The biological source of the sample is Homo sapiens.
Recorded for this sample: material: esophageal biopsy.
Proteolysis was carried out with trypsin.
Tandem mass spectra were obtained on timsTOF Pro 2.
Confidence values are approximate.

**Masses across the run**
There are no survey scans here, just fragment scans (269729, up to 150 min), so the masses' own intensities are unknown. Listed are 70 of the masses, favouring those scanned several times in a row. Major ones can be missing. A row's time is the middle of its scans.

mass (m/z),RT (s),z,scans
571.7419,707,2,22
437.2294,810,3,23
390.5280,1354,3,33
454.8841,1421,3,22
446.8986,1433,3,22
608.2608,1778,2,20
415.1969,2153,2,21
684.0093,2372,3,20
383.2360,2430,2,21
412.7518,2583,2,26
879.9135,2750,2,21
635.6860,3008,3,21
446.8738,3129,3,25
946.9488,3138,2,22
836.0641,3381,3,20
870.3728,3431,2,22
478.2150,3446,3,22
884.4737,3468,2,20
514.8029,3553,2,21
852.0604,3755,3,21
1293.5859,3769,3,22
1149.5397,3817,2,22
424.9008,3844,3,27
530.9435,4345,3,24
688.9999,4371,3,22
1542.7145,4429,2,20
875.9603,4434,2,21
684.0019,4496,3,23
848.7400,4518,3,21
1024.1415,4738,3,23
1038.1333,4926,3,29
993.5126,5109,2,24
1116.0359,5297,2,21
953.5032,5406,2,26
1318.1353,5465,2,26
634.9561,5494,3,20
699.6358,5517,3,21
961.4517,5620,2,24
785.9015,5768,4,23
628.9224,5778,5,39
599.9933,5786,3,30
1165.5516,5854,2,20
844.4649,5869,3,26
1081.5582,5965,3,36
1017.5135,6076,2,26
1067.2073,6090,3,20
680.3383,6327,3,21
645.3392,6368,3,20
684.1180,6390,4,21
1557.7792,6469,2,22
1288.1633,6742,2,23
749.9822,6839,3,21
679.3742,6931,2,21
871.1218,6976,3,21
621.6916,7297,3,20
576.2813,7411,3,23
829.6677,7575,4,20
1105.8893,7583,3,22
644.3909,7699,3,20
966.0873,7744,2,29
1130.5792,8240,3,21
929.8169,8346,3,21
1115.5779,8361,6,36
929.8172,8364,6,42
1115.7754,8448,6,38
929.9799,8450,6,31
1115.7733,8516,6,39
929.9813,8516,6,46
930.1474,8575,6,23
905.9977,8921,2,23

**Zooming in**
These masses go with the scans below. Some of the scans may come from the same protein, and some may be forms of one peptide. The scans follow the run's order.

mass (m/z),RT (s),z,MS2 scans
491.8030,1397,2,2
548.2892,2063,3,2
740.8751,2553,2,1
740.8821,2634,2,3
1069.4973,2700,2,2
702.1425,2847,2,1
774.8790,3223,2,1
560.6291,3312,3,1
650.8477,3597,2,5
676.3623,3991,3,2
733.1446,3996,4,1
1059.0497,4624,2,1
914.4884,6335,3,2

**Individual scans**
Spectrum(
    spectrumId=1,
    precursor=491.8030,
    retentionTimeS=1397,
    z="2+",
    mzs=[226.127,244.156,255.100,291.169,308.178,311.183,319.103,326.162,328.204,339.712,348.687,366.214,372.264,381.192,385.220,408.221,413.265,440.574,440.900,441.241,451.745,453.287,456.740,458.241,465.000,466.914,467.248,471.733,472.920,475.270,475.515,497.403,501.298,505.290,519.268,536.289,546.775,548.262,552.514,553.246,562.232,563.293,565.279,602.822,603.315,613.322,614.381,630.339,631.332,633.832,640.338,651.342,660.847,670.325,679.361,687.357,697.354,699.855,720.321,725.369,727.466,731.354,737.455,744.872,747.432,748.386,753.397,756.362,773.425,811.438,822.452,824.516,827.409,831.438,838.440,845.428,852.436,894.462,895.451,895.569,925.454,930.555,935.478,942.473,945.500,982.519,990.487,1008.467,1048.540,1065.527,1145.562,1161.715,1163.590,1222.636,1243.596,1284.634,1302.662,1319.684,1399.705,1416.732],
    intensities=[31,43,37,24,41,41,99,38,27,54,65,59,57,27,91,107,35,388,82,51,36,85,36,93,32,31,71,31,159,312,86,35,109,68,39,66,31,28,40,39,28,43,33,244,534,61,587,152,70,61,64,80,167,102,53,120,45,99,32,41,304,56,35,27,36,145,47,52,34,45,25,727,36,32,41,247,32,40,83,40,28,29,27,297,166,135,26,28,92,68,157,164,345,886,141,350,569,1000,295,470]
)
Sequences that fit:
1. SAPILEKPK (fairly high, 90%)
Source protein: WAS/WASL-interacting protein family member 2 (WIPF2, Q8TF74)
Fragment ions:
| m/z | ion |
|---|---|
| 501.298 | y4+ |
| 614.381 | y5+ |
| 727.466 | y6+ |
| 824.516 | y7+ |

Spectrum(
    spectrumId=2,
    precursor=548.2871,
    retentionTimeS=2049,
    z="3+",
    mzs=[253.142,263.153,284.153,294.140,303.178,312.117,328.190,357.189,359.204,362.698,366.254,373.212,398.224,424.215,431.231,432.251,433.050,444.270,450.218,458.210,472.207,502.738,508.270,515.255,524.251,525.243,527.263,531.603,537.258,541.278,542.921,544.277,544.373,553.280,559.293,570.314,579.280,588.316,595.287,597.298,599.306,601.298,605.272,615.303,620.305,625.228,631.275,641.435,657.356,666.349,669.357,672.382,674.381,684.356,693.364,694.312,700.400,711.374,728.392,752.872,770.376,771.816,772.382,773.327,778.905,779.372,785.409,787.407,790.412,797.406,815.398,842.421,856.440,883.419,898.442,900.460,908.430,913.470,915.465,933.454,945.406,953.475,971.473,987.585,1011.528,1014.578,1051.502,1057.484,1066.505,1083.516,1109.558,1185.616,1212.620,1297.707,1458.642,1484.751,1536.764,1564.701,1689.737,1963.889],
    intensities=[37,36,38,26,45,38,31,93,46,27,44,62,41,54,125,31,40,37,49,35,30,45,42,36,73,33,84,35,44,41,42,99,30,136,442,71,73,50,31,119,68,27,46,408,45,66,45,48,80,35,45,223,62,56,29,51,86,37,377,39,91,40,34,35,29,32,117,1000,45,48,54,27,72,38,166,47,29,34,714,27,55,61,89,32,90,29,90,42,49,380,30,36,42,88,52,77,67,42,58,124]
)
Sequences that fit:
1. ASKEQALQDLQQQR (high, 99%)
Source protein: Early endosome antigen 1 (EEA1, Q15075)
Fragment ions:
| m/z | ion |
|---|---|
| 303.178 | y2+ |
| 431.231 | y3+ |
| 544.277 | b5+ |
| 559.293 | y4+ |
| 597.298 | b6-H2O+ |
| 615.303 | b6+ |
| 672.382 | y5+ |
| 700.400 | a7+ |
| 711.374 | b7-NH3+ |
| 728.392 | b7+ |
| 770.376 | y6-NH3+ |
| 787.407 | y6+ |
| 856.440 | b8+ |
| 898.442 | y7-NH3+ |
| 915.465 | y7+ |
| 953.475 | b9-H2O+ |
| 971.473 | b9+ |
| 1011.528 | y8-NH3+ |
| 1212.620 | b11+ |

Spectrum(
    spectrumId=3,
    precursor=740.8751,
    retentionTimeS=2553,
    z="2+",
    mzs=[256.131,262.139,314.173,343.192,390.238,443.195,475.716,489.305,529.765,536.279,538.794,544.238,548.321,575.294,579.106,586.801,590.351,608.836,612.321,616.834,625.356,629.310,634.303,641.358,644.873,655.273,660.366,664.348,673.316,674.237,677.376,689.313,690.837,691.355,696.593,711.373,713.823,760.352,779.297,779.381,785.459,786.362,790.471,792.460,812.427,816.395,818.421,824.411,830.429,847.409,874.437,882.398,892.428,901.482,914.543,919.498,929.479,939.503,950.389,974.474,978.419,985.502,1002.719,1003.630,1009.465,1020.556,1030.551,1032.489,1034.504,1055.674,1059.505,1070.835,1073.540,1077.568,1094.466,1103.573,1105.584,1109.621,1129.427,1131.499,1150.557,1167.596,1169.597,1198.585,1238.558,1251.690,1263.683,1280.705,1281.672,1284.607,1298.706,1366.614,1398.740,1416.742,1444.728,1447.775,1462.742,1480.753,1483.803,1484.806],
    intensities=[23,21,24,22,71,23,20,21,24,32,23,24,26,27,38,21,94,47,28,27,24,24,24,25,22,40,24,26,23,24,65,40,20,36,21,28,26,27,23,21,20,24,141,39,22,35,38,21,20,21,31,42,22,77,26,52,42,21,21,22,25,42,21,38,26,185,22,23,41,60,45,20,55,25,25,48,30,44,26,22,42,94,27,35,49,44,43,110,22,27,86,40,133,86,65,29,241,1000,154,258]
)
Sequences that fit:
1. EALM[Oxidation]TELSTVKDK (high, 99%)
Source protein: Early endosome antigen 1 (EEA1, Q15075)
Fragment ions:
| m/z | ion |
|---|---|
| 262.139 | y2+ |
| 314.173 | b3+ |
| 390.238 | y3+ |
| 443.195 | b4-H2O+ |
| 489.305 | y4+ |
| 544.238 | b5-H2O+ |
| 575.294 | y10-H2O++ |
| 590.351 | y5+ |
| 660.366 | y6-NH3+ |
| 677.376 | y6+ |
| 786.362 | b7-H2O+ |
| 790.471 | y7+ |
| 901.482 | y8-H2O+ |
| 919.498 | y8+ |
| 1020.556 | y9+ |
| 1150.557 | y10-NH3+ |
| 1167.596 | y10+ |
| 1480.753 | p+ |

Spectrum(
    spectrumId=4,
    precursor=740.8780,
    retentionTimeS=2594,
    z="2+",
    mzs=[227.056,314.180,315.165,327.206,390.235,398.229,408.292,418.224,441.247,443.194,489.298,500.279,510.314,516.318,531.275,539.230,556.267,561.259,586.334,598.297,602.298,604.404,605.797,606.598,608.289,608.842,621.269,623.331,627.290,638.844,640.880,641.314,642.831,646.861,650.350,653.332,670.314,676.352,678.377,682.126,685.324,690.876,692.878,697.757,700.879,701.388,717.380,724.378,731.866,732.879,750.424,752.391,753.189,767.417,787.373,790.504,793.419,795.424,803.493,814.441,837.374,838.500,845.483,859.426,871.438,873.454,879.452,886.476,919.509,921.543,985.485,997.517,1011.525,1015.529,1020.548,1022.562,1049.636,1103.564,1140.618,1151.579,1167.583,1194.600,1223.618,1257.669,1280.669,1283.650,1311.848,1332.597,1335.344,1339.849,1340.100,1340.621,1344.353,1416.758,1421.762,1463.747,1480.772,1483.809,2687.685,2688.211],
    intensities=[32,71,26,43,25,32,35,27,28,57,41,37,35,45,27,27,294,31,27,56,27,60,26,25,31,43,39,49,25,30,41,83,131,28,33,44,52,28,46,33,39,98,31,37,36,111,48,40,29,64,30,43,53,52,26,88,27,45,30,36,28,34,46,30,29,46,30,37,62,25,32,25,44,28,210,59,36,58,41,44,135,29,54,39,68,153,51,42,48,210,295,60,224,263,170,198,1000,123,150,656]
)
The same precursor as scan 3. Recurring here: that scan's y3+, y4+, y8+, y9+ and y10+.
Sequences that fit:
1. EALM[Oxidation]TELSTVKDK (fairly high, 90%)
Source protein: Early endosome antigen 1 (EEA1, Q15075)
Fragment ions:
| m/z | ion |
|---|---|
| 390.235 | y3+ |
| 443.194 | b4-H2O+ |
| 489.298 | y4+ |
| 627.290 | b6-CH4SO+ |
| 676.352 | y12++ |
| 731.866 | p-H2O++ |
| 919.509 | y8+ |
| 1020.548 | y9+ |
| 1167.583 | y10+ |
| 1280.669 | y11+ |

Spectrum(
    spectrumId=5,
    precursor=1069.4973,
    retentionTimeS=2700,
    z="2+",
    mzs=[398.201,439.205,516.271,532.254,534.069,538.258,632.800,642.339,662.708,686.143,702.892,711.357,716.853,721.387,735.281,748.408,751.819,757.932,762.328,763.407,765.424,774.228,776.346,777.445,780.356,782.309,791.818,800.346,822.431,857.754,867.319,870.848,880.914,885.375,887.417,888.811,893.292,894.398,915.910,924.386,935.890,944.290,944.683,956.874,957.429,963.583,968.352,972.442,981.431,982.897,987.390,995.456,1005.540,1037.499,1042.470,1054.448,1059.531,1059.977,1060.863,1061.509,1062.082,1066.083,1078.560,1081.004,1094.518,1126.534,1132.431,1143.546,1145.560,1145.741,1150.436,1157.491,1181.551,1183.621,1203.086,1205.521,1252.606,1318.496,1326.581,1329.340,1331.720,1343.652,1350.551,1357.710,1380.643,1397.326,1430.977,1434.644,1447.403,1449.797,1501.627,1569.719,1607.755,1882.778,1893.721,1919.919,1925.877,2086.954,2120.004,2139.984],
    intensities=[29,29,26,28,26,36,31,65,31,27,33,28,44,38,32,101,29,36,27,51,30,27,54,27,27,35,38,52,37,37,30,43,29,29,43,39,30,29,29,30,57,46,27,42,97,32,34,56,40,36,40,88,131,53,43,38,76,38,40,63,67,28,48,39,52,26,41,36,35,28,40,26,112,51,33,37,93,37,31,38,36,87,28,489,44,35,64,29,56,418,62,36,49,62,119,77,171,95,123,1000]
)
Sequences that fit:
1. LVGM[Oxidation]DPEQASVTNQNEYAR (fairly high, 90%)
Source protein: Palmitoyltransferase ZDHHC20 (ZDHHC20, Q5W0Z9)
Fragment ions:
| m/z | ion |
|---|---|
| 532.254 | b5+ |
| 538.258 | y4+ |
| 780.356 | y6+ |
| 894.398 | y7+ |
| 957.429 | b9+ |
| 995.456 | y8+ |
| 1094.518 | y9+ |
| 1143.546 | b11+ |
| 1181.551 | y10+ |
| 1252.606 | y11+ |
| 1380.643 | y12+ |

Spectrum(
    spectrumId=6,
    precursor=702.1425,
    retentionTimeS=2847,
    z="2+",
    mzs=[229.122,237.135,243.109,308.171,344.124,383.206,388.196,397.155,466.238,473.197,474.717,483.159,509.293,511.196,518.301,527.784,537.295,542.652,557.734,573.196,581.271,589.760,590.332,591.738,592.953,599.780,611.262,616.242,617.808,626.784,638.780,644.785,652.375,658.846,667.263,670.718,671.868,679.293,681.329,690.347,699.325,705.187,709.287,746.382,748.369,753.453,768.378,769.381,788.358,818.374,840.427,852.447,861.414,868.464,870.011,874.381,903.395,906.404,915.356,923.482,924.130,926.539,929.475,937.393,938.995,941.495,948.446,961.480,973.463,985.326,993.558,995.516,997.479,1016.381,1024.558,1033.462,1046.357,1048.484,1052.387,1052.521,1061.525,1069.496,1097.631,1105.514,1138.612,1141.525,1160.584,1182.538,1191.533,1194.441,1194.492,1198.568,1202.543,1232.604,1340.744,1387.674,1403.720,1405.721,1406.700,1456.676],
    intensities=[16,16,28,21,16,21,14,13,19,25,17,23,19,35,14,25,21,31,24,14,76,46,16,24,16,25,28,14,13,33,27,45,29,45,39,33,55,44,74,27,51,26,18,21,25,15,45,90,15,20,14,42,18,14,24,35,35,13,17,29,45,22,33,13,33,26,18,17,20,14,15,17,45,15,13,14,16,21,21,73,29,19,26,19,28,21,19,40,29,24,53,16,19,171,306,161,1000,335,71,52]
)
Sequences that fit: no peptide assigned

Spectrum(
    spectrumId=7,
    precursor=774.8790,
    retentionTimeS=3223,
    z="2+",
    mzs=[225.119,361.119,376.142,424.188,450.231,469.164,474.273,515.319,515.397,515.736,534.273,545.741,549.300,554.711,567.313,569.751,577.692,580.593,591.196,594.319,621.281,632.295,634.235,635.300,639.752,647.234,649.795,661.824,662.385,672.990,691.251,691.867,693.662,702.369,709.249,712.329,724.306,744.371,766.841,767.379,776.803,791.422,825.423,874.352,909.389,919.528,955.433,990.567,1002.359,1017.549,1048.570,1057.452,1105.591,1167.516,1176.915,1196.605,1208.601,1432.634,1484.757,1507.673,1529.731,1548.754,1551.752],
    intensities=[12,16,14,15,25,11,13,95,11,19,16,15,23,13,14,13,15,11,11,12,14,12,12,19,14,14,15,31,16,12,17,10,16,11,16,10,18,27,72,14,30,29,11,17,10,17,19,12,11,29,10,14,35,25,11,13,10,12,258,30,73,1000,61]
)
Sequences that fit:
1. [Gln->pyro-Glu]-QLEM[Oxidation]EKEIVSSTR (fairly high, 90%)
Source protein: Early endosome antigen 1 (EEA1, Q15075)
Fragment ions:
| m/z | ion |
|---|---|
| 225.119 | b2+ |
| 450.231 | y4+ |
| 549.300 | y5+ |
| 662.385 | y6+ |
| 791.422 | y7+ |
| 919.528 | y8+ |
| 1048.570 | y9+ |
| 1548.754 | p+ |

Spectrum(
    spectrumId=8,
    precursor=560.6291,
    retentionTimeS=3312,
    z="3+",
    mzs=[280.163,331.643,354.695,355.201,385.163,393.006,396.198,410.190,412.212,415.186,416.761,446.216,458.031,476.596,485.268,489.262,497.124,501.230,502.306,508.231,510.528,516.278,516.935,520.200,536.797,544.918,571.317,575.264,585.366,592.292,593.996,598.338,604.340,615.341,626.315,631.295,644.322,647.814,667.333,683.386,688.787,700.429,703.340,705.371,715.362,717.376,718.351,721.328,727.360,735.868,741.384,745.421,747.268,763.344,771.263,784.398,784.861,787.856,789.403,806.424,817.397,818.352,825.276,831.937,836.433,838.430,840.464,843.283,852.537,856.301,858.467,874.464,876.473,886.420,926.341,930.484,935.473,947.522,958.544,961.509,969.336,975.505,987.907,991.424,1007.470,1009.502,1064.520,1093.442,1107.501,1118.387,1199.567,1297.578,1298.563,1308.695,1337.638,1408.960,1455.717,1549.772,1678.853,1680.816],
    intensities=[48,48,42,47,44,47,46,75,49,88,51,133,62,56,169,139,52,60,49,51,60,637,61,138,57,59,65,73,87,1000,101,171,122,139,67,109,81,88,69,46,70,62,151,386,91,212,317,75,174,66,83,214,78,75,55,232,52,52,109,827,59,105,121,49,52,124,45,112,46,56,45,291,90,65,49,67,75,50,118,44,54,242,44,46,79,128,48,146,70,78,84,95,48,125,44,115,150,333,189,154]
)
Sequences that fit:
1. ILKQDFETLSQETK (fairly high, 90%)
Source protein: Early endosome antigen 1 (EEA1, Q15075)
Fragment ions:
| m/z | ion |
|---|---|
| 485.268 | int LKQD |
| 520.200 | int QDFE |
| 575.264 | y5-NH3+ |
| 592.292 | y5+ |
| 705.371 | y6+ |
| 718.351 | y12-H2O++ |
| 727.360 | y12++ |
| 745.421 | b6+ |
| 789.403 | y7-NH3+ |
| 806.424 | y7+ |
| 874.464 | b7+ |
| 935.473 | y8+ |
| 947.522 | a8+ |
| 975.505 | b8+ |
| 1064.520 | y9-H2O+ |
| 1549.772 | y13-NH3+ |

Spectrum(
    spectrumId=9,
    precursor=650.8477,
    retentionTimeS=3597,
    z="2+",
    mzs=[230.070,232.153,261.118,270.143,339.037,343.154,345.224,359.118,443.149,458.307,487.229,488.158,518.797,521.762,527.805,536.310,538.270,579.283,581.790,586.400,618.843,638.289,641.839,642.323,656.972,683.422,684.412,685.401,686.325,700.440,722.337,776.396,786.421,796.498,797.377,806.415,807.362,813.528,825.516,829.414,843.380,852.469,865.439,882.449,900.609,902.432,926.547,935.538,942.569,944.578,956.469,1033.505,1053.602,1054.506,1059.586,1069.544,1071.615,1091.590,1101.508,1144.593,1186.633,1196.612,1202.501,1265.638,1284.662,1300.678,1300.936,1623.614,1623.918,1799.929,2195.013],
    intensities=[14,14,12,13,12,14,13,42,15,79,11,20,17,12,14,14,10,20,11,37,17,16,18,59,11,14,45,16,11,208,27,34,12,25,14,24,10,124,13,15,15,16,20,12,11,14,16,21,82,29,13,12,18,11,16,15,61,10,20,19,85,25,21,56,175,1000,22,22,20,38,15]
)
Sequences that fit:
1. NDEELNKLLGR (high, 99%)
Source protein: Histone H2A type 1-B/E (H2AC4, P04908) (or a close relative)
Fragment ions:
| m/z | ion |
|---|---|
| 345.224 | y3+ |
| 359.118 | b3+ |
| 458.307 | y4+ |
| 488.158 | b4+ |
| 527.805 | y9-NH3++ |
| 536.310 | y9++ |
| 586.400 | y5+ |
| 641.839 | p-H2O++ |
| 642.323 | p-NH3++ |
| 683.422 | y6-NH3+ |
| 700.440 | y6+ |
| 796.498 | y7-NH3+ |
| 813.528 | y7+ |
| 843.380 | b7+ |
| 942.569 | y8+ |
| 956.469 | b8+ |
| 1053.602 | y9-H2O+ |
| 1069.544 | b9+ |
| 1071.615 | y9+ |
| 1186.633 | y10+ |
| 1300.678 | p+ |

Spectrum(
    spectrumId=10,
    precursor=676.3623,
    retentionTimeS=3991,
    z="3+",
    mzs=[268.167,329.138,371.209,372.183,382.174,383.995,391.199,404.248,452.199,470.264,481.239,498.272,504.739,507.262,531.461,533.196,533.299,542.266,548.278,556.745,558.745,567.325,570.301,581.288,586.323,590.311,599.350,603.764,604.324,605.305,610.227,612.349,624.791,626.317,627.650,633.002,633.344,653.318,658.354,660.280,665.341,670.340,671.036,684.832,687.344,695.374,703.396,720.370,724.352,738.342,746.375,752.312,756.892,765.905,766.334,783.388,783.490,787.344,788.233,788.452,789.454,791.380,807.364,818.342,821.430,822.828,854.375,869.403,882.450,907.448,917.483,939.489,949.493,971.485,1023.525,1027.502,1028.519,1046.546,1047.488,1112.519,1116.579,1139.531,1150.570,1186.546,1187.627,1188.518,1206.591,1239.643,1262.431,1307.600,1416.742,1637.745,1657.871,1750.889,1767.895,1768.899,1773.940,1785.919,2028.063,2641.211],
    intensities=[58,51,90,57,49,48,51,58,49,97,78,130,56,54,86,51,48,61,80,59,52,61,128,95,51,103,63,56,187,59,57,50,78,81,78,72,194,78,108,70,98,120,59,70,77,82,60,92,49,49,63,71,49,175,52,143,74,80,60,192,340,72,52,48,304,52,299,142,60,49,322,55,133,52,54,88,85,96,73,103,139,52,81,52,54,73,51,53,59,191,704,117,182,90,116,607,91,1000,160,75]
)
Sequences that fit:
1. LQQQLTQAAQELAAEKEK (high, 99%)
Source protein: Early endosome antigen 1 (EEA1, Q15075)
Fragment ions:
| m/z | ion |
|---|---|
| 404.248 | y3+ |
| 481.239 | b4-NH3+ |
| 498.272 | b4+ |
| 533.299 | y4+ |
| 586.323 | y5-H2O+ |
| 604.324 | y5+ |
| 658.354 | y12++ |
| 695.374 | b6-NH3+ |
| 756.892 | y14-NH3++ |
| 788.452 | y7+ |
| 917.483 | y8+ |
| 1028.519 | y9-NH3+ |
| 1116.579 | y10+ |
| 1187.627 | y11+ |
| 1239.643 | b11+ |
| 1416.742 | y13+ |
| 1657.871 | y15+ |
| 1767.895 | y16-H2O+ |
| 1768.899 | y16-NH3+ |
| 1785.919 | y16+ |

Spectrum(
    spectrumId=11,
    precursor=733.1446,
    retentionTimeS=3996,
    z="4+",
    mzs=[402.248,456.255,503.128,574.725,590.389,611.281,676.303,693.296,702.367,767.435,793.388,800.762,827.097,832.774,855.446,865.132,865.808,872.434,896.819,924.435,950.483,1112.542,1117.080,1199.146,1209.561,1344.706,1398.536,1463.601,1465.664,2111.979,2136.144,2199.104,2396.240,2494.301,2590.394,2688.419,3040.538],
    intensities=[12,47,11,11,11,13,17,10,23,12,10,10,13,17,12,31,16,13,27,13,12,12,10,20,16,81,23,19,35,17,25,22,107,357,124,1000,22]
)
Sequences that fit:
1. GLAPPPPTSASPSLLSNRPPPPARDPPSR (low, 60%)
2. none of these (low, 40%)
Source protein: WAS/WASL-interacting protein family member 2 (WIPF2, Q8TF74), if the peptide is right
Fragment ions:
| m/z | ion |
|---|---|
| 456.255 | y4+ |
| 896.819 | y26+++ |
| 1199.146 | y23++ |
| 1344.706 | y26++ |
| 2494.301 | y24+ |
| 2688.419 | y26+ |

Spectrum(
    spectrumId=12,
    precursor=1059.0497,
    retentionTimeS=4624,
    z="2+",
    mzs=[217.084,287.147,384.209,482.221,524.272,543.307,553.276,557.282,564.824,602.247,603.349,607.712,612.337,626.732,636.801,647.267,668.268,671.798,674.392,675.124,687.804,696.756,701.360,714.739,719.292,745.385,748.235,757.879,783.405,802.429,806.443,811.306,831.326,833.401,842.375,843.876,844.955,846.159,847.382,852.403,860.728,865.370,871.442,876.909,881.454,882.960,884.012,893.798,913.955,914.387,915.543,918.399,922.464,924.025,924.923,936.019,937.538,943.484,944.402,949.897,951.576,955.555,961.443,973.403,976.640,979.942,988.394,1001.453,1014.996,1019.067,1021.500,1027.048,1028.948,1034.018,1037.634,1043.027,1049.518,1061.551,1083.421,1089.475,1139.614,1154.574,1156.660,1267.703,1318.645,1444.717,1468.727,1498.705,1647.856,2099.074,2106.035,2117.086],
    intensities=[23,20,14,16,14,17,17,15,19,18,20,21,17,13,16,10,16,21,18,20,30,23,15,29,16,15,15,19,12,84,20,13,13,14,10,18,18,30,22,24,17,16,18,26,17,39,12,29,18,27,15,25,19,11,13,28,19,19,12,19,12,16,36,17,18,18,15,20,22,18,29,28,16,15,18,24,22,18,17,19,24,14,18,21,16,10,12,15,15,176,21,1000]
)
Sequences that fit:
1. LELNSM[Oxidation]QEQLIQAQNTLK (fairly high, 90%)
Source protein: Early endosome antigen 1 (EEA1, Q15075)
Fragment ions:
| m/z | ion |
|---|---|
| 557.282 | b5+ |
| 603.349 | y5+ |
| 674.392 | y6+ |
| 802.429 | y7+ |
| 881.454 | y15++ |
| 915.543 | y8+ |
| 944.402 | b8-NH3+ |
| 961.443 | b8+ |
| 1089.475 | b9+ |
| 1156.660 | y10+ |
| 1267.703 | y11-H2O+ |
| 1647.856 | y14+ |

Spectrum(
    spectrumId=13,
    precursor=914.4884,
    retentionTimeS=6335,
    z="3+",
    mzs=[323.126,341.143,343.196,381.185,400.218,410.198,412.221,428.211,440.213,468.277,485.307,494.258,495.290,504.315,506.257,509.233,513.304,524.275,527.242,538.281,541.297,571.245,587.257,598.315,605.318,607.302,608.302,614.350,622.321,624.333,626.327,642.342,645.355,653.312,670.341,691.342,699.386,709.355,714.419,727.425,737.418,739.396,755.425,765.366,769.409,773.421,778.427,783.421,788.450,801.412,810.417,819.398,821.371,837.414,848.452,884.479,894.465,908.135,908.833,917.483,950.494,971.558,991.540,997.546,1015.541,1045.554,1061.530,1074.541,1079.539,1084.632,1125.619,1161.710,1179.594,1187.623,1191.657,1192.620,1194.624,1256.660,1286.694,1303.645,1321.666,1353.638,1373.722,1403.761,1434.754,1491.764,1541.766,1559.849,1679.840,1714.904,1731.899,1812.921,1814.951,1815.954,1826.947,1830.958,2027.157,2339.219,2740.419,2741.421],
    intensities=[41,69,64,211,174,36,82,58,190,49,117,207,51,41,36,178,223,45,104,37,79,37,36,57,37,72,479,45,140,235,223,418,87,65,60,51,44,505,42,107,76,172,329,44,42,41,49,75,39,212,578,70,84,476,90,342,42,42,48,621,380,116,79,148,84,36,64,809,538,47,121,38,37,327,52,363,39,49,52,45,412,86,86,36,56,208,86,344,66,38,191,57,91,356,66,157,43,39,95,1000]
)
Compared with scan 10, this peptide measures about 714.38 Da heavier. Shared peaks include that scan's y7+, y8+ and y11+.
Sequences that fit:
1. TELENKLQQQLTQAAQELAAEKEK (low, 60%)
2. none of these (low, 40%)
Source protein: Early endosome antigen 1 (EEA1, Q15075), if the peptide is right
Fragment ions:
| m/z | ion |
|---|---|
| 587.257 | b5+ |
| 769.409 | b13-NH3++ |
| 788.450 | y7+ |
| 884.479 | y16-H2O++ |
| 917.483 | y8+ |
| 1045.554 | y9+ |
| 1187.623 | y11+ |
| 1194.624 | b10-H2O+ |
| 1679.840 | b15-NH3+ |
| 2741.421 | p+ |

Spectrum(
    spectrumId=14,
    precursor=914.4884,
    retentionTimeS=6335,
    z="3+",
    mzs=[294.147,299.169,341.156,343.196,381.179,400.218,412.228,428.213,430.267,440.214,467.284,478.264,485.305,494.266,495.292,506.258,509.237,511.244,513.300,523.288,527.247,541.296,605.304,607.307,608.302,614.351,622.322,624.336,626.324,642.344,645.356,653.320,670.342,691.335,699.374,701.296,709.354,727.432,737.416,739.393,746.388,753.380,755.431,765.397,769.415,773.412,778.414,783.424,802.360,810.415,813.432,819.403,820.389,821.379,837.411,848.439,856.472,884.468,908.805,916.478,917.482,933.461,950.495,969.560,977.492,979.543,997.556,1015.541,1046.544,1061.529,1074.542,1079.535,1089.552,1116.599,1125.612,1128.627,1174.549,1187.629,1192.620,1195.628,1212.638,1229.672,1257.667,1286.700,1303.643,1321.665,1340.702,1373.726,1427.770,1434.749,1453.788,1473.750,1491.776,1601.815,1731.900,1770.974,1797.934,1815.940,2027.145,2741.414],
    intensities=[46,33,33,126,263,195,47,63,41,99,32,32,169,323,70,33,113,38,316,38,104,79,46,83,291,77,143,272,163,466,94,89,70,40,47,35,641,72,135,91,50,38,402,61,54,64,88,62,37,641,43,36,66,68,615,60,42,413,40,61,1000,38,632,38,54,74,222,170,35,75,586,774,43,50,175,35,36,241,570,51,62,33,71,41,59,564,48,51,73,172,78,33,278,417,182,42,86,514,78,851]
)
Against scan 10, this peptide measures about 714.38 Da heavier. The peaks in common include that scan's y8+, y10+ and y11+. Shifted by that mass: scan 10's b4+ to 1212.638 (b10+ here).
Sequences that fit:
1. TELENKLQQQLTQAAQELAAEKEK (low, 55%)
2. none of these (low, 45%)
Source protein: Early endosome antigen 1 (EEA1, Q15075), if the peptide is right
Fragment ions:
| m/z | ion |
|---|---|
| 523.288 | y9++ |
| 765.397 | y14++ |
| 813.432 | b14++ |
| 884.468 | y16-H2O++ |
| 908.805 | p-NH3+++ |
| 917.482 | y8+ |
| 977.492 | b17++ |
| 1116.599 | y10+ |
| 1187.629 | y11+ |
| 1212.638 | b10+ |

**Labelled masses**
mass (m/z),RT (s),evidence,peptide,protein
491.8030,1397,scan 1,SAPILEKPK,WIPF2
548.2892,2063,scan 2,ASKEQALQDLQQQR,EEA1
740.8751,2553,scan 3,EALM[Oxidation]TELSTVKDK,EEA1
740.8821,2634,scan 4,EALM[Oxidation]TELSTVKDK,EEA1
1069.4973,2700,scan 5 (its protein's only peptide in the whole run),LVGM[Oxidation]DPEQASVTNQNEYAR,ZDHHC20 (rests on one peptide)
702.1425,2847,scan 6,unknown,-
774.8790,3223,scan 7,[Gln->pyro-Glu]-QLEM[Oxidation]EKEIVSSTR,EEA1
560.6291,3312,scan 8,ILKQDFETLSQETK,EEA1
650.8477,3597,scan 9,NDEELNKLLGR,H2AC4 (or a close relative)
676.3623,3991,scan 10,LQQQLTQAAQELAAEKEK,EEA1
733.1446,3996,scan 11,GLAPPPPTSASPSLLSNRPPPPARDPPSR (uncertain),"WIPF2, if the peptide is right"
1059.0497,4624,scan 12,LELNSM[Oxidation]QEQLIQAQNTLK,EEA1
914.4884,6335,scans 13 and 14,TELENKLQQQLTQAAQELAAEKEK (uncertain),"EEA1, if the peptide is right"

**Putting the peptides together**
- Scans 2, 3, 4, 7, 8, 10 and 12: 6 peptides of Early endosome antigen 1 (EEA1, Q15075). These scans cover residues 744-757, 773-785, 811-824, 849-861, 931-948 and 996-1013 of its 1411 residues. Scans 13 and 14 may belong here too.